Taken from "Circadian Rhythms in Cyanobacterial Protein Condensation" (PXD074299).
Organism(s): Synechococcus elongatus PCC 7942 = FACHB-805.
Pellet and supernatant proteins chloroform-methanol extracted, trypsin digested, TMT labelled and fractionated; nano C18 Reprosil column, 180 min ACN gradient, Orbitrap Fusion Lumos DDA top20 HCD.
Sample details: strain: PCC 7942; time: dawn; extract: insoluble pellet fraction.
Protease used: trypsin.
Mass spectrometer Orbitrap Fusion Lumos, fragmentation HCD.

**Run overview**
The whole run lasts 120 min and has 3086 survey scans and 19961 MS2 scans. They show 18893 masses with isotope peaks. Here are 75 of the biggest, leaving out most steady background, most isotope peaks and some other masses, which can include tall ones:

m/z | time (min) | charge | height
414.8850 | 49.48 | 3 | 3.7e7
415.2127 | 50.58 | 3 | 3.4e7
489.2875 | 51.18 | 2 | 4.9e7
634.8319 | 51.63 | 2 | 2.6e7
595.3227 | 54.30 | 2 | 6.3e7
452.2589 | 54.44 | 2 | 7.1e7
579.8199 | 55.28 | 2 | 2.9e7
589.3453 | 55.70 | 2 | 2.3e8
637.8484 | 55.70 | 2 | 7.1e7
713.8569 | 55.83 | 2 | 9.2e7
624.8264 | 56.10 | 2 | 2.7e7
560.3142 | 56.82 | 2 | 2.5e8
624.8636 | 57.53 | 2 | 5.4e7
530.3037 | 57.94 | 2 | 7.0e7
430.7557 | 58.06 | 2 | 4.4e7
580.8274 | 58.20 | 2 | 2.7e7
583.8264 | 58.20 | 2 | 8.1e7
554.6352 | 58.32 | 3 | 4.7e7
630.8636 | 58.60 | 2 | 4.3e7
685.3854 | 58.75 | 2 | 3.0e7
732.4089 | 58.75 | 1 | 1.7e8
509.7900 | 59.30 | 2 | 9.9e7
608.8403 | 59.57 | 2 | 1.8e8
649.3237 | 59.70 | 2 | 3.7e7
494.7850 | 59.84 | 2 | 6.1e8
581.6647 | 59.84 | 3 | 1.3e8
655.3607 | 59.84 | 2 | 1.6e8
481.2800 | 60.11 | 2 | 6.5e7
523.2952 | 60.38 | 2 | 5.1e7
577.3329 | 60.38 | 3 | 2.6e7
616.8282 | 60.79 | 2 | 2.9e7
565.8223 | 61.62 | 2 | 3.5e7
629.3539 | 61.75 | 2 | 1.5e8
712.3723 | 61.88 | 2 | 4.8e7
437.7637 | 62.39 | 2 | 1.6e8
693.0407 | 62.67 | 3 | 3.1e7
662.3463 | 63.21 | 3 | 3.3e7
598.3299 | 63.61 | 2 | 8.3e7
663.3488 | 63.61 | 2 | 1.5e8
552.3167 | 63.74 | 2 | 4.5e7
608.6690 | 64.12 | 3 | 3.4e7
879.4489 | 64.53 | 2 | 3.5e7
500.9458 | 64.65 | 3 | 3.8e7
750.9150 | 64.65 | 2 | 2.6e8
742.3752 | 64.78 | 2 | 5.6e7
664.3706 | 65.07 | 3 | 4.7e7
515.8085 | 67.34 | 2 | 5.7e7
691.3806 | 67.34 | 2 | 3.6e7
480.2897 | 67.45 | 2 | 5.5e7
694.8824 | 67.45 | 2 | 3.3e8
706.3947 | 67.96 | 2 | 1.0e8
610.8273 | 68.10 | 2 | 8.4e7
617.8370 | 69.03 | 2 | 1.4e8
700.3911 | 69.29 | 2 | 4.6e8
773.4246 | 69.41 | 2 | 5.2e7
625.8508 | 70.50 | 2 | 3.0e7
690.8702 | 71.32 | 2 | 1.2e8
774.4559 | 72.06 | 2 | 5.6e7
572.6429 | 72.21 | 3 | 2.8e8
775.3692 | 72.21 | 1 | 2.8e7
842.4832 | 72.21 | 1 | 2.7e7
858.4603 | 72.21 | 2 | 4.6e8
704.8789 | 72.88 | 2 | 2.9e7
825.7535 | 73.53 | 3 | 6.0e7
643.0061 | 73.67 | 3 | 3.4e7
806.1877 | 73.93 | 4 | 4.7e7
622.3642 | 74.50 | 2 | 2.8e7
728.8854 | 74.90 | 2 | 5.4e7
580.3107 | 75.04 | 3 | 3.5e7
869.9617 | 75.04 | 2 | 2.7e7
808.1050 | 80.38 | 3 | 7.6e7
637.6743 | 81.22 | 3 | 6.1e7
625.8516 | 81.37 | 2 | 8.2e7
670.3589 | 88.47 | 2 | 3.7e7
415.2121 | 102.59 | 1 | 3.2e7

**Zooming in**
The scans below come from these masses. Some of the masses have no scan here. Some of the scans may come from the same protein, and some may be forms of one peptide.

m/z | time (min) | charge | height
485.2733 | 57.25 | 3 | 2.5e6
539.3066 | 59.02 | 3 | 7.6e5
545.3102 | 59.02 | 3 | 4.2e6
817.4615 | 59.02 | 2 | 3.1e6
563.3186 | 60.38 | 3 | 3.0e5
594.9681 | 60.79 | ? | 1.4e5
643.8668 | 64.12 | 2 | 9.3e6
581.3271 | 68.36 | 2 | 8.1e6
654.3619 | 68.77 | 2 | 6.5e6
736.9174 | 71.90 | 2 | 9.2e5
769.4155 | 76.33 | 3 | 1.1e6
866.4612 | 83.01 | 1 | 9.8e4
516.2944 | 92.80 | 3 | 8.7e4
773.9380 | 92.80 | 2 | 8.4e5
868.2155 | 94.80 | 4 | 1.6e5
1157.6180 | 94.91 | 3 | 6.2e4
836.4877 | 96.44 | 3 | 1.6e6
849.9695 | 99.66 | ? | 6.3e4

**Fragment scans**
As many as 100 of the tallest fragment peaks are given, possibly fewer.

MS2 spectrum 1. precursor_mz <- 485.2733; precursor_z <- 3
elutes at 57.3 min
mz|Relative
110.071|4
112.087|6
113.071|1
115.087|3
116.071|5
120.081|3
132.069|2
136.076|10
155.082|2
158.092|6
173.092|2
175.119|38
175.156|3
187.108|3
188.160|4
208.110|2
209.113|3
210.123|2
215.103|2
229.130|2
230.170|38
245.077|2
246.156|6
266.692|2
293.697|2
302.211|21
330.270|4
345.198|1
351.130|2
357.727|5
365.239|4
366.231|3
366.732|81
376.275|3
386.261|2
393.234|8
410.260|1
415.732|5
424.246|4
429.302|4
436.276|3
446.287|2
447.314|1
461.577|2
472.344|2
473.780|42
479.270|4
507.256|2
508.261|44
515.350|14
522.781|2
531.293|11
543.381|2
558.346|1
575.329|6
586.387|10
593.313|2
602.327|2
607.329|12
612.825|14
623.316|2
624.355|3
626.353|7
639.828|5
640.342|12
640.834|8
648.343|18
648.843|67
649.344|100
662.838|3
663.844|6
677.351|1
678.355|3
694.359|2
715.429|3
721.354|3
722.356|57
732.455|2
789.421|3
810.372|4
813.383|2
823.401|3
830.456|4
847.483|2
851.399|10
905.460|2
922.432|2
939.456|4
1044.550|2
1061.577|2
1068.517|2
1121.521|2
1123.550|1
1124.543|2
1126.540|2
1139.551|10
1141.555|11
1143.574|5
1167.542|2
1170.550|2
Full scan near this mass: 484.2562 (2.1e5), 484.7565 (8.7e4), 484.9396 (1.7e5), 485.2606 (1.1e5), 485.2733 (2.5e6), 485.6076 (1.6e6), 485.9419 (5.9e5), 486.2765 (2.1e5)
Leading candidate: (+229.16)-YDVDEAK(+229.16)R (prob. 0.99)
Annotated peaks: 112.087 [R-NH3 immonium], 136.076 [Y immonium], 158.092 [y1-NH3], 175.119 [y1], 187.108 [internal DV-CO], 215.103 [internal DV], 230.170 [tag ion], 245.077 [internal DE], 266.692 [y2++], 293.697 [y3-NH3++], 302.211 [y3++], 357.727 [y4-H2O++], 365.239 [a1], 366.732 [y4++], 393.234 [b1], 415.732 [y5-NH3++], 424.246 [y5++], 429.302 [internal AK(+229.16)], 473.780 [y6++], 479.270 [parent-H2O+++], 508.261 [b2], 515.350 [y2-NH3], 522.781 [y7-NH3++], 531.293 [y7++], 558.346 [internal EAK(+229.16)], 586.387 [y3-NH3], 607.329 [b3], 694.359 [a4], 715.429 [y4-NH3], 722.356 [b4], 732.455 [y4], 823.401 [a5], 830.456 [y5-NH3], 847.483 [y5], 851.399 [b5], 922.432 [b6], 1044.550 [y7-NH3], 1061.577 [y7]

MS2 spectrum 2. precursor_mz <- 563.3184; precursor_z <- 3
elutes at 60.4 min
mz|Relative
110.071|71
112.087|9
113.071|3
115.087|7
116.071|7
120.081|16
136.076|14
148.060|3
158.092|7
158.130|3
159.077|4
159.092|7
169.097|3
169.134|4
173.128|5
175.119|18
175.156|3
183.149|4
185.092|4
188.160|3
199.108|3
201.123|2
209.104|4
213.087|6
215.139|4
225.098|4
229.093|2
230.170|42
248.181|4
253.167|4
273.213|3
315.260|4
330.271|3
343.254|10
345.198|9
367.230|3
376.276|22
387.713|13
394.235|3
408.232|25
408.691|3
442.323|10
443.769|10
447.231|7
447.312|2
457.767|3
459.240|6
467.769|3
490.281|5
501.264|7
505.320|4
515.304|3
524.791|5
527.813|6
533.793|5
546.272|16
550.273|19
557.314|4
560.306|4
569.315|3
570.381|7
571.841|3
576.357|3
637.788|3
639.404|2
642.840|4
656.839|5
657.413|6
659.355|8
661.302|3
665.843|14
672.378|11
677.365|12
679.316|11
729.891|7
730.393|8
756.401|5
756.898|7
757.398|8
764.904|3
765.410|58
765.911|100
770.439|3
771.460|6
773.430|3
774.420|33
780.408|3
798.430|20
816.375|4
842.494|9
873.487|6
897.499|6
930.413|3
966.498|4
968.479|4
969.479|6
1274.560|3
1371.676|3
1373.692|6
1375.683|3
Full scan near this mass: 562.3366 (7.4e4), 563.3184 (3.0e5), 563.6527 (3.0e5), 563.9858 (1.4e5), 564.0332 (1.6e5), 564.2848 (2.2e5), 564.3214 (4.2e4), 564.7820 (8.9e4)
Leading candidate: (+229.16)-DNSLRVPN(+0.98)GEK(+229.16) (prob. 0.95)
Annotated peaks: 112.087 [R-NH3 immonium], 230.170 [tag ion], 345.198 [b1], 376.276 [y1], 387.713 [y5++], 408.232 [b5++], 457.767 [b6++], 459.240 [b2], 505.320 [y2], 515.304 [y7++], 546.272 [b3], 557.314 [parent-H2O+++], 571.841 [y8++], 656.839 [b10++], 659.355 [b4], 672.378 [y10++], 677.365 [y4], 757.398 [y5-NH3], 774.420 [y5], 798.430 [b5-NH3], 873.487 [y6], 897.499 [b6-NH3]

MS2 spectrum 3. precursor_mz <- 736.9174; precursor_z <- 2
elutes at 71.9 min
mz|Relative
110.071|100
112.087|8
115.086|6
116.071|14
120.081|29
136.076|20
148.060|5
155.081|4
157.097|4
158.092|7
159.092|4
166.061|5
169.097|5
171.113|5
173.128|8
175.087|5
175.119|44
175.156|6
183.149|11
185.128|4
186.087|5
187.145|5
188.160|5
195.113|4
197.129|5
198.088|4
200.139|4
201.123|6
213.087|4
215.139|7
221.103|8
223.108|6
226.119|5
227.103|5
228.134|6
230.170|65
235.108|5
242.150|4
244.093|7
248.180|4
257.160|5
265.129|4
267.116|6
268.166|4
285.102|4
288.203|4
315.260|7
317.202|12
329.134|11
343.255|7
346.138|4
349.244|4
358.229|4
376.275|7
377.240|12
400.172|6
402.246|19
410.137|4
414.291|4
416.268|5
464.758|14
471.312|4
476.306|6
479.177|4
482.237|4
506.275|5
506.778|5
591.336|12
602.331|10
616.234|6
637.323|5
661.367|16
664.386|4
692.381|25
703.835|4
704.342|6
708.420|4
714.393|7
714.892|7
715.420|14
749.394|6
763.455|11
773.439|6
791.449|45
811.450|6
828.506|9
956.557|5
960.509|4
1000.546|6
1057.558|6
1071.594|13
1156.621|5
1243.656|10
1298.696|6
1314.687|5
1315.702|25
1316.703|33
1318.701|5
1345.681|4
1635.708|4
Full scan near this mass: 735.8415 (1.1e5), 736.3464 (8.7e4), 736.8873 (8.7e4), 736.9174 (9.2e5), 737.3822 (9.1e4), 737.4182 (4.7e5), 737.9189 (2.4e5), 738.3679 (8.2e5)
Leading candidate: (+229.16)-SVGELLQN(+0.98)QVR (prob. 0.98)
Annotated peaks: 112.087 [R-NH3 immonium], 158.092 [y1-NH3], 175.119 [y1], 230.170 [tag ion], 257.160 [y2-NH3], 317.202 [b1], 402.246 [y3], 416.268 [b2], 602.331 [b4], 715.420 [b5], 828.506 [b6], 956.557 [b7], 1000.546 [y8], 1057.558 [y9], 1071.594 [b8], 1156.621 [y10], 1298.696 [b10]

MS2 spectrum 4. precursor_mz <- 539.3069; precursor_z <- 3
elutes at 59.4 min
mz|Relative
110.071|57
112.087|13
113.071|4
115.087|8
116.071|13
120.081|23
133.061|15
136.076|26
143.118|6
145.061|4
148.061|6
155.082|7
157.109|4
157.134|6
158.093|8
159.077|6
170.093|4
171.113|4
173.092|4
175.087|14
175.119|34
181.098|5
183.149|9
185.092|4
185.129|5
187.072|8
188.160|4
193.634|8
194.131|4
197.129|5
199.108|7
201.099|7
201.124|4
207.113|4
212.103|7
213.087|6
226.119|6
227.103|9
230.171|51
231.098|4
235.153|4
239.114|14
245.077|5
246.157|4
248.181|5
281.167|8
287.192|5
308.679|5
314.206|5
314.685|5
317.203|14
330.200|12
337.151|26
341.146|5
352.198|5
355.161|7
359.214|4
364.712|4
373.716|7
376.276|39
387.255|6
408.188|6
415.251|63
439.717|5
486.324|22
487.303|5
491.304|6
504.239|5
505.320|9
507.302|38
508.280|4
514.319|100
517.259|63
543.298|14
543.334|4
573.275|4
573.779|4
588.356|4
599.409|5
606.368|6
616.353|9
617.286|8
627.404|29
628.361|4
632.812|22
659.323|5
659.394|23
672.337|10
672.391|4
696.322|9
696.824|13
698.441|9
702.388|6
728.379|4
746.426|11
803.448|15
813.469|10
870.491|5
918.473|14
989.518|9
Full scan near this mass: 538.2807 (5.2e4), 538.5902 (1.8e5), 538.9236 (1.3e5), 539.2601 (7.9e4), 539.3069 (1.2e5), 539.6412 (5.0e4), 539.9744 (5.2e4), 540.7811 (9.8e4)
Leading candidate: (+229.16)-GQVIADGSAT(-18.01)EK(+229.16) (prob. 0.55); alternatively (+229.16)-GQVIADGS(-18.01)ATEK(+229.16) (prob. 0.25); alternatively other (prob. 0.20)
Positional isomers that this scan does not fully resolve.
Annotated peaks (best match): 230.171 [tag ion], 287.192 [b1], 330.200 [y4++], 364.712 [y5-H2O++], 373.716 [y5++], 376.276 [y1], 387.255 [a2], 415.251 [b2], 486.324 [a3], 487.303 [y2-H2O], 505.320 [y2], 514.319 [b3], 588.356 [y3], 599.409 [a4], 627.404 [b4], 659.394 [y4], 698.441 [b5], 746.426 [y5], 803.448 [y6], 813.469 [b6], 870.491 [b7], 918.473 [y7], 989.518 [y8]

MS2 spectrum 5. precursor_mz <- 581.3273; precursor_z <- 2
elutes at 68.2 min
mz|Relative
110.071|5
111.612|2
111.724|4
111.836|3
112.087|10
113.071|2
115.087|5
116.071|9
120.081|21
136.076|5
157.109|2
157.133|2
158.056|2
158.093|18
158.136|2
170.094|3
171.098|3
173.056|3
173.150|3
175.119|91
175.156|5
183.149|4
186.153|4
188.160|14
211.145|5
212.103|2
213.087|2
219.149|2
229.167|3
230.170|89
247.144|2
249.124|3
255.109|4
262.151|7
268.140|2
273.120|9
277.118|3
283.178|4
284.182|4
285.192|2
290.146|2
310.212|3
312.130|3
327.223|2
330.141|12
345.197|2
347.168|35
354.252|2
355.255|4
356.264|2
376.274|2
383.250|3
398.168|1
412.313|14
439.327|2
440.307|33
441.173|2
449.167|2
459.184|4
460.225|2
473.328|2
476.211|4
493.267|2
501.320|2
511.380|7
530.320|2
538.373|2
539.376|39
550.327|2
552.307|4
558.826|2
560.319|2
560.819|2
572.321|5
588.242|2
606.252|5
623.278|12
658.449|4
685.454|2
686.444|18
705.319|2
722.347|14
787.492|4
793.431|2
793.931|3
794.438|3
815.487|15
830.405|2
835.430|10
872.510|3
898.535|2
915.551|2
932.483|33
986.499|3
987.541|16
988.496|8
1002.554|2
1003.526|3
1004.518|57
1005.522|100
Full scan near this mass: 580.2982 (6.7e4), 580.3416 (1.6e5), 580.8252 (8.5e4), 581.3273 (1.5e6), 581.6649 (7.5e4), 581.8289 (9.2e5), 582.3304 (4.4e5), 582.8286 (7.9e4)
Leading candidate: (+229.16)-PIVFEGDR (prob. 0.99)
Annotated peaks: 112.087 [R-NH3 immonium], 120.081 [F immonium], 157.109 [y1-H2O], 158.093 [y1-NH3], 173.056 [internal GD], 175.119 [y1], 219.149 [internal VF-CO], 230.170 [tag ion], 247.144 [internal VF], 249.124 [internal FE-CO], 273.120 [y2-NH3], 277.118 [internal FE], 290.146 [y2], 327.223 [b1], 330.141 [y3-NH3], 347.168 [y3], 412.313 [a2], 440.307 [b2], 449.167 [internal FEGD], 459.184 [y4-NH3], 476.211 [y4], 511.380 [a3], 539.376 [b3], 572.321 [parent-H2O++], 606.252 [y5-NH3], 623.278 [y5], 658.449 [a4], 686.444 [b4], 705.319 [y6-NH3], 722.347 [y6], 787.492 [a5], 815.487 [b5], 835.430 [y7], 872.510 [b6], 987.541 [b7]

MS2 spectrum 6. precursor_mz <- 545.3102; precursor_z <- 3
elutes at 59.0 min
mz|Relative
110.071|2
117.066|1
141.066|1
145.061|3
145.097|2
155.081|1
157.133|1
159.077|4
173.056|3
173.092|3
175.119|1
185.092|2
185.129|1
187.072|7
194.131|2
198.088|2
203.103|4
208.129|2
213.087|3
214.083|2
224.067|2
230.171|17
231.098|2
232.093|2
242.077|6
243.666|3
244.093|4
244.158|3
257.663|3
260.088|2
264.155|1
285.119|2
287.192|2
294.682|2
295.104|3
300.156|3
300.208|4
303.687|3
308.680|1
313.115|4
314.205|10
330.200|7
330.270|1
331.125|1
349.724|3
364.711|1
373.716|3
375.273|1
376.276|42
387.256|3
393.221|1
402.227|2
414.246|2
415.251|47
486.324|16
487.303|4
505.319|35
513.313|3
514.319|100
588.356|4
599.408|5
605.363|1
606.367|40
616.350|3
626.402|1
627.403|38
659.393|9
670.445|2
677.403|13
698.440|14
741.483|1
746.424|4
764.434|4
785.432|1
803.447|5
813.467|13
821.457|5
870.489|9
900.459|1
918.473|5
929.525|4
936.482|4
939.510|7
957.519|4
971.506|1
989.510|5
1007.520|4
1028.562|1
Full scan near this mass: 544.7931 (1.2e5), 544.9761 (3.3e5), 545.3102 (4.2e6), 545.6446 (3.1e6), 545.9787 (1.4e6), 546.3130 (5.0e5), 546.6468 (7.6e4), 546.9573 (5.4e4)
Leading candidate: (+229.16)-GQVIADGSATEK(+229.16) (prob. 0.99)
Annotated peaks: 117.066 [internal GS-CO], 141.066 [internal SA-H2O], 145.061 [internal GS], 145.097 [internal AT-CO], 155.081 [internal AT-H2O], 157.133 [internal IA-CO], 159.077 [internal SA], 173.056 [internal DG], 173.092 [internal AT], 185.129 [internal IA], 187.072 [internal AD], 203.103 [internal TE-CO], 213.087 [internal TE-H2O], 230.171 [tag ion], 231.098 [internal TE], 242.077 [internal DGS-H2O], 244.093 [internal ADG], 244.158 [y2-H2O++], 260.088 [internal DGS], 287.192 [b1], 294.682 [y3-H2O++], 300.156 [internal IAD], 303.687 [y3++], 330.200 [y4-H2O++], 331.125 [internal ADGS], 373.716 [y5-H2O++], 376.276 [y1], 387.256 [a2], 402.227 [y6-H2O++], 415.251 [b2], 486.324 [a3], 487.303 [y2-H2O], 505.319 [y2], 514.319 [b3], 588.356 [y3-H2O], 599.408 [a4], 606.367 [y3], 627.403 [b4], 659.393 [y4-H2O], 670.445 [a5], 677.403 [y4], 698.440 [b5], 746.424 [y5-H2O], 764.434 [y5], 803.447 [y6-H2O], 813.467 [b6], 821.457 [y6], 870.489 [b7], 918.473 [y7-H2O], 929.525 [a8], 936.482 [y7], 939.510 [b8-H2O], 957.519 [b8], 989.510 [y8-H2O], 1007.520 [y8], 1028.562 [b9]

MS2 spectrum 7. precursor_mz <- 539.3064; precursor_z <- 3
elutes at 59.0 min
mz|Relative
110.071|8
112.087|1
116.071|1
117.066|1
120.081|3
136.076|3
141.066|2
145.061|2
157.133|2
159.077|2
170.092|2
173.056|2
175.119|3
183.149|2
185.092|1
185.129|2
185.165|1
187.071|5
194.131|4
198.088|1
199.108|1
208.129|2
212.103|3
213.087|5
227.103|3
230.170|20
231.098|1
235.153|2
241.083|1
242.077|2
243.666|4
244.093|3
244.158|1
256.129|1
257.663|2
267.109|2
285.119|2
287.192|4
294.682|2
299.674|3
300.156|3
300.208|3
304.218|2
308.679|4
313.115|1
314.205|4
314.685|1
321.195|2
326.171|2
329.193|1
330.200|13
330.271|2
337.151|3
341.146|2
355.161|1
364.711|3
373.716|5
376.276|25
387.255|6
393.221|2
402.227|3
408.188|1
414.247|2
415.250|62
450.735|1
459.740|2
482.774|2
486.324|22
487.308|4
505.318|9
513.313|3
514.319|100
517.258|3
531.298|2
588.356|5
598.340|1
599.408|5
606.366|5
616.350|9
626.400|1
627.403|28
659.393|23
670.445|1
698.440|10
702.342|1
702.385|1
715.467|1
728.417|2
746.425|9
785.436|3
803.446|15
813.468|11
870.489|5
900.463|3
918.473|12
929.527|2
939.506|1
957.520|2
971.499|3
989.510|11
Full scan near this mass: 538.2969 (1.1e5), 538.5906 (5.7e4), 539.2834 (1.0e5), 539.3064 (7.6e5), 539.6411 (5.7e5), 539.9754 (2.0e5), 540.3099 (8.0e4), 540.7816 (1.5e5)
Leading candidate: no confident match

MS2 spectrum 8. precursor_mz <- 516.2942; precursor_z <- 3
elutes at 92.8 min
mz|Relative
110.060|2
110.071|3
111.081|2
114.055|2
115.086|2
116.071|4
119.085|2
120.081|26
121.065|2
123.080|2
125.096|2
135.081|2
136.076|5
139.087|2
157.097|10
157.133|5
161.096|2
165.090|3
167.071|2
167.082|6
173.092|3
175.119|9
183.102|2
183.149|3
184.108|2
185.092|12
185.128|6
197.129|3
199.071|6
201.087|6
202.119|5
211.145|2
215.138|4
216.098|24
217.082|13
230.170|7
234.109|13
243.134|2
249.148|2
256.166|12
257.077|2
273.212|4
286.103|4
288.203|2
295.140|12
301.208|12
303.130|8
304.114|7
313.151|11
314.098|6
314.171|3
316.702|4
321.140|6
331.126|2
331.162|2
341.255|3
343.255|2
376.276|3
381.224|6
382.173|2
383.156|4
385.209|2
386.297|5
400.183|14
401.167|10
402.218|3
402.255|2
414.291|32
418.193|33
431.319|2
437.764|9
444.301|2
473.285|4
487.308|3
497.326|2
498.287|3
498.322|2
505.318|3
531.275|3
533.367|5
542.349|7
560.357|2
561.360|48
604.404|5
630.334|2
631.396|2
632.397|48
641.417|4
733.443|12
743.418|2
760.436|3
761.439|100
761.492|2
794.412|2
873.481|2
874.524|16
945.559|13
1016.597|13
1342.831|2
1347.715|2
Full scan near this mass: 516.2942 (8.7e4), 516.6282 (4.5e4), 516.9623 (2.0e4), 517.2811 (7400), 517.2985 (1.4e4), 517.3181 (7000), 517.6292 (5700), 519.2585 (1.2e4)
Leading candidate: (+229.16)-ALFAELAAIPSQS (prob. 0.99)
Annotated peaks: 120.081 [F immonium], 157.097 [internal PS-CO], 157.133 [internal LA-CO], 167.082 [internal PS-H2O], 173.092 [internal AE-CO], 183.149 [internal IP-CO], 185.092 [internal PS], 185.128 [internal LA], 201.087 [internal AE], 211.145 [internal IP], 215.138 [internal EL-CO], 216.098 [y2-H2O], 217.082 [y2-NH3], 230.170 [tag ion], 234.109 [y2], 243.134 [internal EL], 256.166 [internal LAA], 273.212 [a1], 295.140 [internal PSQ-H2O], 301.208 [b1], 303.130 [y3-H2O], 304.114 [y3-NH3], 313.151 [internal PSQ], 314.171 [internal AEL], 321.140 [y3], 385.209 [internal AELA], 386.297 [a2], 400.183 [y4-H2O], 401.167 [y4-NH3], 414.291 [b2], 418.193 [y4], 531.275 [y5], 533.367 [a3], 561.360 [b3], 604.404 [a4], 632.397 [b4], 733.443 [a5], 761.439 [b5], 874.524 [b6], 945.559 [b7], 1016.597 [b8]

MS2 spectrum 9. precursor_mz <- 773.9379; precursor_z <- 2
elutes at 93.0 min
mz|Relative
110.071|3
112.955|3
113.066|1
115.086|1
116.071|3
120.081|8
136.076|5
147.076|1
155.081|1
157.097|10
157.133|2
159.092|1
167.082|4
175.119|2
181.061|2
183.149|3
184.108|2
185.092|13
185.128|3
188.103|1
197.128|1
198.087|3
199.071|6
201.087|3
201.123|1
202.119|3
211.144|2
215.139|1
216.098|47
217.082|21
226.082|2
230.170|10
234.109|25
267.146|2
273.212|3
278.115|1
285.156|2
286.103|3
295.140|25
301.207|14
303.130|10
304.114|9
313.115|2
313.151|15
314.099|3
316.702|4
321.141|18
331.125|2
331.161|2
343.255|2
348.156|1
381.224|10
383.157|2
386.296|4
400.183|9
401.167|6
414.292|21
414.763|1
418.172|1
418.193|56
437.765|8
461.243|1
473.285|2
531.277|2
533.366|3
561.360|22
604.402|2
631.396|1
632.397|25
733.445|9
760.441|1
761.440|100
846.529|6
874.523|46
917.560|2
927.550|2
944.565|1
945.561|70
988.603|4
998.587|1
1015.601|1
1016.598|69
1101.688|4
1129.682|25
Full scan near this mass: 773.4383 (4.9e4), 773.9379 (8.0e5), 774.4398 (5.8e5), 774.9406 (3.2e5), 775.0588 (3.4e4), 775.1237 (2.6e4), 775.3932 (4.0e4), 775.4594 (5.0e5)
Same neutral mass as scan 8, in a different charge state and at about the same time. Shared peaks include scan 8's b5, b6, b7, b8, y2, y3, y4 and y5.
Leading candidate: (+229.16)-ALFAELAAIPSQS (prob. 0.99)
Annotated peaks: 120.081 [F immonium], 157.097 [internal PS-CO], 157.133 [internal LA-CO], 167.082 [internal PS-H2O], 183.149 [internal IP-CO], 185.092 [internal PS], 185.128 [internal LA], 201.087 [internal AE], 211.144 [internal IP], 216.098 [y2-H2O], 217.082 [y2-NH3], 230.170 [tag ion], 234.109 [y2], 273.212 [a1], 295.140 [internal PSQ-H2O], 301.207 [b1], 303.130 [y3-H2O], 304.114 [y3-NH3], 313.151 [internal PSQ], 321.141 [y3], 348.156 [internal FAE], 386.296 [a2], 400.183 [y4-H2O], 401.167 [y4-NH3], 414.292 [b2], 418.193 [y4], 461.243 [internal LFAE], 531.277 [y5], 533.366 [a3], 561.360 [b3], 604.402 [a4], 632.397 [b4], 733.445 [a5], 761.440 [b5], 846.529 [a6], 874.523 [b6], 917.560 [a7], 927.550 [b7-H2O], 945.561 [b7], 988.603 [a8], 998.587 [b8-H2O], 1016.598 [b8], 1101.688 [a9], 1129.682 [b9]

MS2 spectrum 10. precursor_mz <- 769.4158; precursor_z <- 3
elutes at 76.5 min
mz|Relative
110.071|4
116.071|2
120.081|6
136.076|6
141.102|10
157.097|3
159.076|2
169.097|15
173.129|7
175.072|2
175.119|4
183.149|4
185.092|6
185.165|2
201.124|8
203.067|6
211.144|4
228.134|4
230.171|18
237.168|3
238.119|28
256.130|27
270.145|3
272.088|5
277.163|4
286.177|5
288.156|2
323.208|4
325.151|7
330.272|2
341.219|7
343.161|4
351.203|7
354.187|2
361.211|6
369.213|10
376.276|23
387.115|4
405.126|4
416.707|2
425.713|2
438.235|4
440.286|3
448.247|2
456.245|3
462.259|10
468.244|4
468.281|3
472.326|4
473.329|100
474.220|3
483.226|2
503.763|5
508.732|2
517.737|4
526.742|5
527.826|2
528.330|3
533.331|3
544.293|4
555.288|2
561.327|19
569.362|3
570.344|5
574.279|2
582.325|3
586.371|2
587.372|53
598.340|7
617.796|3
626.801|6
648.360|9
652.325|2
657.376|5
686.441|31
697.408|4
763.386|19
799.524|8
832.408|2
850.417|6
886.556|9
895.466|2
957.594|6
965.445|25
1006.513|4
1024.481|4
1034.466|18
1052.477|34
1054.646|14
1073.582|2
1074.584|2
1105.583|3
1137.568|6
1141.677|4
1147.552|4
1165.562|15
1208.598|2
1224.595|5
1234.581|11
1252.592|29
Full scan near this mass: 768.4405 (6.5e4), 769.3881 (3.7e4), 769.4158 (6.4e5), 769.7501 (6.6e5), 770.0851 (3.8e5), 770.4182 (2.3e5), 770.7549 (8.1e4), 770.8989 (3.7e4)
Leading candidate: (+229.16)-MTVSDSDSLSPASLVNPK(+229.16) (prob. 0.99)
Annotated peaks: 141.102 [internal PA-CO], 157.097 [internal SP-CO], 159.076 [internal AS], 169.097 [internal PA], 173.129 [internal TV-CO], 175.072 [internal SD-CO], 185.092 [internal SP], 201.124 [internal TV], 203.067 [internal SD], 230.171 [tag ion], 237.168 [y2++], 238.119 [internal SPA-H2O], 256.130 [internal SPA], 270.145 [internal TVS-H2O], 288.156 [internal TVS], 343.161 [internal SPAS], 361.211 [b1], 369.213 [internal LSPA], 376.276 [y1], 405.126 [internal SDSD], 462.259 [b2], 468.281 [internal PASLV], 473.329 [y2], 527.826 [y8++], 528.330 [y8++ iso1], 533.331 [a3], 561.327 [b3], 569.362 [y3-H2O], 570.344 [y3-NH3], 582.325 [internal PASLVN], 587.372 [y3], 648.360 [b4], 686.441 [y4], 763.386 [b5], 799.524 [y5], 832.408 [b6-H2O], 850.417 [b6], 886.556 [y6], 957.594 [y7], 965.445 [b7], 1024.481 [a8], 1034.466 [b8-H2O], 1052.477 [b8], 1054.646 [y8], 1137.568 [a9], 1141.677 [y9], 1147.552 [b9-H2O], 1165.562 [b9], 1224.595 [a10], 1234.581 [b10-H2O], 1252.592 [b10]

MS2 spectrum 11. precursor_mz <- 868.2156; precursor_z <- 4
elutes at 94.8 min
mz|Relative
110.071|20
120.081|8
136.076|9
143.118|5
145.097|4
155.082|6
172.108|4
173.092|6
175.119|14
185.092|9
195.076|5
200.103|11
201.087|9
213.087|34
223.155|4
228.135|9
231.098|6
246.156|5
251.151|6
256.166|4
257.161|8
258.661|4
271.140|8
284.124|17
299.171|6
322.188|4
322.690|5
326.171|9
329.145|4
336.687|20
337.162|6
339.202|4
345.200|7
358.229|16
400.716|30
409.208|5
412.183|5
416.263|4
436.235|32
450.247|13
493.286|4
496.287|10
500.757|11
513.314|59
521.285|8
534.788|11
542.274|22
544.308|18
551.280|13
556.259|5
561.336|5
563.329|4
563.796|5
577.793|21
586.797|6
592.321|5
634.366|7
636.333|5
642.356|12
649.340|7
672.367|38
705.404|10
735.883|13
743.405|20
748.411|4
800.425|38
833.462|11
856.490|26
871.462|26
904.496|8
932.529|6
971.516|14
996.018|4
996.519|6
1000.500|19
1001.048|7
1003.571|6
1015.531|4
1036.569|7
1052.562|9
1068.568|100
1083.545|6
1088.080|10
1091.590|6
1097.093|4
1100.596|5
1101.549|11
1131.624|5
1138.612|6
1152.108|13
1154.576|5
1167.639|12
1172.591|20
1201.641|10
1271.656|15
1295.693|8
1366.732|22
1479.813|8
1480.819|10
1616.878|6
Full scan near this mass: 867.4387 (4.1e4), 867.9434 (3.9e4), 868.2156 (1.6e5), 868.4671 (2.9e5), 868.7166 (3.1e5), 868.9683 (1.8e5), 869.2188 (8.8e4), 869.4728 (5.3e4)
Leading candidate: (+229.16)-QWQQAETAVQAAIAQHLAQVPDLTEPGIAR (prob. 0.99)
Annotated peaks: 110.071 [H immonium], 145.097 [internal TA-CO], 155.082 [internal PG], 172.108 [internal QA-CO], 173.092 [internal TA], 175.119 [y1], 185.092 [internal PD-CO], 200.103 [internal QA], 201.087 [internal AE], 213.087 [internal PD], 223.155 [internal HL-CO], 228.135 [internal VQ], 231.098 [internal ET], 246.156 [y2], 251.151 [internal HL], 256.166 [internal AAI], 257.161 [y5++], 271.140 [internal QAA], 284.124 [internal EPG], 299.171 [internal AVQ], 322.188 [internal HLA], 326.171 [internal PDL], 329.145 [internal QAE], 337.162 [internal AQH], 339.202 [internal PGIA], 358.229 [b1], 416.263 [y4], 450.247 [internal IAQH], 496.287 [y5-NH3], 513.314 [y5], 534.788 [y10++], 544.308 [b2], 556.259 [internal PDLTE], 642.356 [y6], 672.367 [b3], 743.405 [y7], 800.425 [b4], 856.490 [y8], 871.462 [b5], 971.516 [y9], 996.018 [b16++], 996.519 [b16++ iso1], 1000.500 [b6], 1052.562 [b17++], 1068.568 [y10], 1083.545 [b7-H2O], 1088.080 [b18++], 1091.590 [y21-NH3++], 1101.549 [b7], 1152.108 [b19++], 1154.576 [b8-H2O], 1167.639 [y11], 1172.591 [b8], 1201.641 [b20++], 1271.656 [b9], 1295.693 [y12], 1366.732 [y13], 1479.813 [y14], 1480.819 [y14 iso1], 1616.878 [y15]

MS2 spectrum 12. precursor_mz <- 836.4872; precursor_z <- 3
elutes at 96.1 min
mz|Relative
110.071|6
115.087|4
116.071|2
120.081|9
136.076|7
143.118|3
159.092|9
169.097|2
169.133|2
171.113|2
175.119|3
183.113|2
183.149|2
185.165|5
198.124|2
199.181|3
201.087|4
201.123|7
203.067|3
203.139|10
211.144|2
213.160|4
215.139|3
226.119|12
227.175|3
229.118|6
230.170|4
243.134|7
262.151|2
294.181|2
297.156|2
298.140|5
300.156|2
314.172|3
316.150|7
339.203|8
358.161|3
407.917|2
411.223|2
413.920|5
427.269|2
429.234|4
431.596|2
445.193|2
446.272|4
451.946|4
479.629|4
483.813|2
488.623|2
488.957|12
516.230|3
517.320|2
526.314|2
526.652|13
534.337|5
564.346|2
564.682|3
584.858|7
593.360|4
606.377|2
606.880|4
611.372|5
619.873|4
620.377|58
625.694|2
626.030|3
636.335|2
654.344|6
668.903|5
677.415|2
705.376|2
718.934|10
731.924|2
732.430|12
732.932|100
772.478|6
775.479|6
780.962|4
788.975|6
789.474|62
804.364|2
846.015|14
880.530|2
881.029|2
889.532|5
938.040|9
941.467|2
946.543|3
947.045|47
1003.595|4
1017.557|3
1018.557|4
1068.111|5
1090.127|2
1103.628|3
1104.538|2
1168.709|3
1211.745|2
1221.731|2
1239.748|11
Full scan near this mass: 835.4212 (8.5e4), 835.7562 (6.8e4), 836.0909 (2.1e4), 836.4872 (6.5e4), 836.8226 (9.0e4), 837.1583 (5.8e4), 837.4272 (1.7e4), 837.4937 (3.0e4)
Leading candidate: (+229.16)-HK(+229.16)ELTTAPQLLSDLEAVIA (prob. 0.99)
Annotated peaks: 110.071 [H immonium], 143.118 [internal AV-CO], 169.097 [internal AP], 171.113 [internal AV], 183.113 [internal LS-H2O], 185.165 [internal VI-CO], 198.124 [internal PQ-CO], 199.181 [internal LL-CO], 201.087 [internal EA], 201.123 [internal LS], 203.067 [internal SD], 203.139 [y2], 213.160 [internal VI], 215.139 [internal LT], 226.119 [internal PQ], 227.175 [internal LL], 229.118 [internal DL], 230.170 [tag ion], 243.134 [internal EL], 297.156 [internal APQ], 298.140 [internal LSD-H2O], 300.156 [internal EAV], 314.172 [internal LEA], 316.150 [internal LSD], 339.203 [internal PQL], 358.161 [internal DLE], 427.269 [b3++], 429.234 [internal LLSD], 445.193 [internal SDLE], 483.813 [b4++], 534.337 [b5++], 584.858 [b6++], 611.372 [b7-H2O++], 620.377 [b7++], 654.344 [internal PQLLSD], 668.903 [b8++], 732.932 [b9++], 780.962 [b10-NH3++], 789.474 [b10++], 846.015 [b11++], 880.530 [b12-H2O++], 881.029 [b12-H2O++ iso1], 889.532 [b12++], 938.040 [b13-H2O++], 947.045 [b13++], 1003.595 [b14++], 1068.111 [b15++], 1103.628 [b16++], 1168.709 [b6], 1211.745 [a7], 1221.731 [b7-H2O], 1239.748 [b7]

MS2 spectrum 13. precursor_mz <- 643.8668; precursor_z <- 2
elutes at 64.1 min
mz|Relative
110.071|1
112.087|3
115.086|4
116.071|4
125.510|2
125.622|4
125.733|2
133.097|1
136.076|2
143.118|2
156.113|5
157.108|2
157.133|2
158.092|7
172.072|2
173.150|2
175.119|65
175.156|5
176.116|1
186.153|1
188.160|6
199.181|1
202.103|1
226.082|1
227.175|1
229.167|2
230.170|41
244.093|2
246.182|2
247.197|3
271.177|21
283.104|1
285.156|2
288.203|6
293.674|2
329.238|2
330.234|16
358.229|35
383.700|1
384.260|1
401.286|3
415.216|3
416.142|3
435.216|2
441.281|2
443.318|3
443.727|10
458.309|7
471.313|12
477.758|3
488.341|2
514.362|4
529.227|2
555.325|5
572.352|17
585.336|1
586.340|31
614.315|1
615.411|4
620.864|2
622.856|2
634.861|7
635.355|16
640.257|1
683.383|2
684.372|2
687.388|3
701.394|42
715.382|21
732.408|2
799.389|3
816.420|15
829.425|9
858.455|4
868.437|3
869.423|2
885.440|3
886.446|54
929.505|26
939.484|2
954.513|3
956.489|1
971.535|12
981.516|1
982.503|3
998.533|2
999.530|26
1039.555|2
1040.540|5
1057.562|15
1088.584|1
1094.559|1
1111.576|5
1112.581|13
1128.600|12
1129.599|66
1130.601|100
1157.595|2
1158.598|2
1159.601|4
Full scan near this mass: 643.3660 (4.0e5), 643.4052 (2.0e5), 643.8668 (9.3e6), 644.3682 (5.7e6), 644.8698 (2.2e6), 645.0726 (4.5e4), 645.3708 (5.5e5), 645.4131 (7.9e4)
Leading candidate: (+229.16)-QLDENGIIR (prob. 0.99)
Annotated peaks: 112.087 [R-NH3 immonium], 157.108 [y1-H2O], 158.092 [y1-NH3], 172.072 [internal NG], 175.119 [y1], 199.181 [internal II-CO], 226.082 [internal EN-H2O], 227.175 [internal II], 230.170 [tag ion], 244.093 [internal EN], 271.177 [y2-NH3], 285.156 [internal NGI], 288.203 [y2], 330.234 [a1], 358.229 [b1], 384.260 [y3-NH3], 401.286 [y3], 416.142 [internal DENG], 441.281 [y4-NH3], 443.318 [a2], 458.309 [y4], 471.313 [b2], 555.325 [y5-NH3], 572.352 [y5], 586.340 [b3], 634.861 [parent-H2O++], 635.355 [parent-NH3++], 683.383 [y6-H2O], 684.372 [y6-NH3], 687.388 [a4], 701.394 [y6], 715.382 [b4], 799.389 [y7-NH3], 816.420 [y7], 829.425 [b5], 858.455 [a6], 868.437 [b6-H2O], 869.423 [b6-NH3], 886.446 [b6], 929.505 [y8], 971.535 [a7], 981.516 [b7-H2O], 982.503 [b7-NH3], 999.530 [b7]

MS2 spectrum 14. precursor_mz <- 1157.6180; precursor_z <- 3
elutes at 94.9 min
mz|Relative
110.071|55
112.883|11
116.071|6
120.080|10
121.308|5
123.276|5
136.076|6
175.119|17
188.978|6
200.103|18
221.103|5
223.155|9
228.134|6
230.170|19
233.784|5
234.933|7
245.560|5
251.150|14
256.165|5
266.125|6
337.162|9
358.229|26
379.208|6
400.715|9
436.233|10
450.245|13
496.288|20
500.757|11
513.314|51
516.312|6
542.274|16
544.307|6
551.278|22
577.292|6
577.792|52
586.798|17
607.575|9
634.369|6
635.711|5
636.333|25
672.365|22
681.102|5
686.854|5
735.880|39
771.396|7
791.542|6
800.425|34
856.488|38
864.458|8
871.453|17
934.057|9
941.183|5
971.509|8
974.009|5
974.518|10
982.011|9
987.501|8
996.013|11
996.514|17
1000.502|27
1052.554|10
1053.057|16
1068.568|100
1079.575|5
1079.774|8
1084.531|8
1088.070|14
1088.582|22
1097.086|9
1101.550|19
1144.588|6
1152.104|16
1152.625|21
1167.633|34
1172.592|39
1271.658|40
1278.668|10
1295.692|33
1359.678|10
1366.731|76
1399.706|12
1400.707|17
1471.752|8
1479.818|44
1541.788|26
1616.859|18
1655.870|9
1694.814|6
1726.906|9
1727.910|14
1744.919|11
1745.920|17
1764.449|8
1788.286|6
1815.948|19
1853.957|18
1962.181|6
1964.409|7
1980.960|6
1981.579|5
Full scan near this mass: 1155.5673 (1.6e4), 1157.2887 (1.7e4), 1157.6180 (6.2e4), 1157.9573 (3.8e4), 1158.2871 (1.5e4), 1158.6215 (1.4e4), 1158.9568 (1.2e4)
Leading candidate: (+229.16)-QWQQAETAVQAAIAQHLAQVPDLTEPGIAR via the M+1 peak (prob. 0.90)
Annotated peaks: 110.071 [H immonium], 175.119 [y1], 200.103 [internal QA], 223.155 [internal HL-CO], 228.134 [internal VQ], 230.170 [tag ion], 251.150 [internal HL], 256.165 [internal AAI], 266.125 [internal QH], 337.162 [internal AQH], 358.229 [b1], 379.208 [internal QHL], 450.245 [internal IAQH], 496.288 [y5-NH3], 513.314 [y5], 516.312 [a2], 544.307 [b2], 672.365 [b3], 800.425 [b4], 856.488 [y8], 864.458 [y16-NH3++], 871.453 [b5], 971.509 [y9], 987.501 [b16-NH3++], 996.013 [b16++], 996.514 [b16++ iso1], 1000.502 [b6], 1052.554 [b17++], 1053.057 [b17++ iso1], 1068.568 [y10], 1079.575 [b18-NH3++], 1084.531 [b7-NH3], 1088.070 [b18++], 1088.582 [b18++ iso1], 1101.550 [b7], 1144.588 [a8], 1152.104 [b19++], 1152.625 [b19++ iso1], 1167.633 [y11], 1172.592 [b8], 1271.658 [b9], 1278.668 [y12-NH3], 1295.692 [y12], 1366.731 [y13], 1399.706 [b10], 1400.707 [b10 iso1], 1479.818 [y14], 1541.788 [b12], 1616.859 [y15], 1726.906 [y16-H2O], 1727.910 [y16-NH3], 1744.919 [y16], 1745.920 [y16 iso1], 1815.948 [y17], 1853.957 [b15]

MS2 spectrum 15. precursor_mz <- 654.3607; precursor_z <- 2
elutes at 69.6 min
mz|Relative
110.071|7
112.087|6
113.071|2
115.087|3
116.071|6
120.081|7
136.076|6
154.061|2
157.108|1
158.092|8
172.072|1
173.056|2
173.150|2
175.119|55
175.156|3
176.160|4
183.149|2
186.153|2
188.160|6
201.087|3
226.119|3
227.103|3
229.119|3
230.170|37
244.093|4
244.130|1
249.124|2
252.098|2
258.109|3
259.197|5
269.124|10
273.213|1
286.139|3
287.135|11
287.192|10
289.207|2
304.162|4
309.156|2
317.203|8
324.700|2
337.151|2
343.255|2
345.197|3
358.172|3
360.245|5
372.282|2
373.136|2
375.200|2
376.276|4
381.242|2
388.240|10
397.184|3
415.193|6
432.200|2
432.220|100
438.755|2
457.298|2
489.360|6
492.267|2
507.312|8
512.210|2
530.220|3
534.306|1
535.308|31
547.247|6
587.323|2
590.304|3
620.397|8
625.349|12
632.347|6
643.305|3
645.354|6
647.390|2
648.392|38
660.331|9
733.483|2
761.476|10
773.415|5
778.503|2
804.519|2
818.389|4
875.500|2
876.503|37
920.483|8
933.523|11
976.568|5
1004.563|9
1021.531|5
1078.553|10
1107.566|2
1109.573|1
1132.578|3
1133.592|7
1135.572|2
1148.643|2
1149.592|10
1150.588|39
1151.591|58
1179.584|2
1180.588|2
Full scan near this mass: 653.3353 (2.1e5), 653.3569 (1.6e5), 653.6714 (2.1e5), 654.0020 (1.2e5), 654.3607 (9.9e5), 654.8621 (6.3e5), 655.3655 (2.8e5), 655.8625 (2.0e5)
Leading candidate: (+229.16)-GTFIIN(+0.98)GAER (prob. 0.99)
Annotated peaks: 112.087 [R-NH3 immonium], 120.081 [F immonium], 157.108 [y1-H2O], 158.092 [y1-NH3], 173.056 [internal N(+0.98)G], 175.119 [y1], 201.087 [internal AE], 229.119 [internal IN(+0.98)], 230.170 [tag ion], 244.093 [internal N(+0.98)GA], 249.124 [internal TF], 258.109 [internal GAE], 259.197 [a1], 286.139 [internal IN(+0.98)G], 287.135 [y2-NH3], 287.192 [b1], 304.162 [y2], 358.172 [y3-NH3], 360.245 [a2], 373.136 [internal N(+0.98)GAE], 375.200 [y3], 388.240 [b2], 415.193 [y4-NH3], 432.220 [y4], 507.312 [a3], 530.220 [y5-NH3], 535.308 [b3], 547.247 [y5], 620.397 [a4], 643.305 [y6-NH3], 645.354 [parent-H2O++], 648.392 [b4], 660.331 [y6], 733.483 [a5], 761.476 [b5], 773.415 [y7], 876.503 [b6], 920.483 [y8], 933.523 [b7], 976.568 [a8], 1004.563 [b8], 1021.531 [y9]

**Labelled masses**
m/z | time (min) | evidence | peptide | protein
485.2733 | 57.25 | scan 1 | (+229.16)-YDVDEAK(+229.16)R | rpoB
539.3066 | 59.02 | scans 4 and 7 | (+229.16)-GQVIADGSAT(-18.01)EK(+229.16) (uncertain) | rpoB, if the peptide is right
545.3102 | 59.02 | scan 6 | (+229.16)-GQVIADGSATEK(+229.16) | rpoB
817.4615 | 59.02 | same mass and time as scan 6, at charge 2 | (+229.16)-GQVIADGSATEK(+229.16) | rpoB
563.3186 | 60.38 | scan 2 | (+229.16)-DNSLRVPN(+0.98)GEK(+229.16) | rpoB
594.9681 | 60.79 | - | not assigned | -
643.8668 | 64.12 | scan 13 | (+229.16)-QLDENGIIR | rpoB
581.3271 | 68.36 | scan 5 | (+229.16)-PIVFEGDR | rpoB
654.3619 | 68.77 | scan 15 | (+229.16)-GTFIIN(+0.98)GAER | rpoB
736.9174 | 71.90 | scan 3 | (+229.16)-SVGELLQN(+0.98)QVR | rpoB
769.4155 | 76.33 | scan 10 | (+229.16)-MTVSDSDSLSPASLVNPK(+229.16) | rpoB
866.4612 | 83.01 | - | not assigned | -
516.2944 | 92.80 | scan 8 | (+229.16)-ALFAELAAIPSQS | menD
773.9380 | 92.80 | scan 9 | (+229.16)-ALFAELAAIPSQS | menD
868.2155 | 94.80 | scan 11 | (+229.16)-QWQQAETAVQAAIAQHLAQVPDLTEPGIAR | menD
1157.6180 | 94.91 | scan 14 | (+229.16)-QWQQAETAVQAAIAQHLAQVPDLTEPGIAR via the M+1 peak | menD
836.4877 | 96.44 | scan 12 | (+229.16)-HK(+229.16)ELTTAPQLLSDLEAVIA | Carboxymethylenebutenolidase (Q31S48)
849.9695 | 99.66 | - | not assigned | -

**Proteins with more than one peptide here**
- Scans 1, 2, 3, 5, 6, 10, 13 and 15: 8 peptides of DNA-directed RNA polymerase subunit beta (rpoB, Q31N17). These scans cover residues 66-73, 113-122, 316-326, 340-357, 625-632, 636-647, 720-728 and 771-781 of its 1100 residues. Scan 4 may belong here too.
- Scans 8, 9, 11 and 14: 2 peptides of 2-succinyl-5-enolpyruvyl-6-hydroxy-3-cyclohexene-1-carboxylate synthase (menD, Q31NA4). These scans cover residues 366-395 and 570-582 of its 582 residues.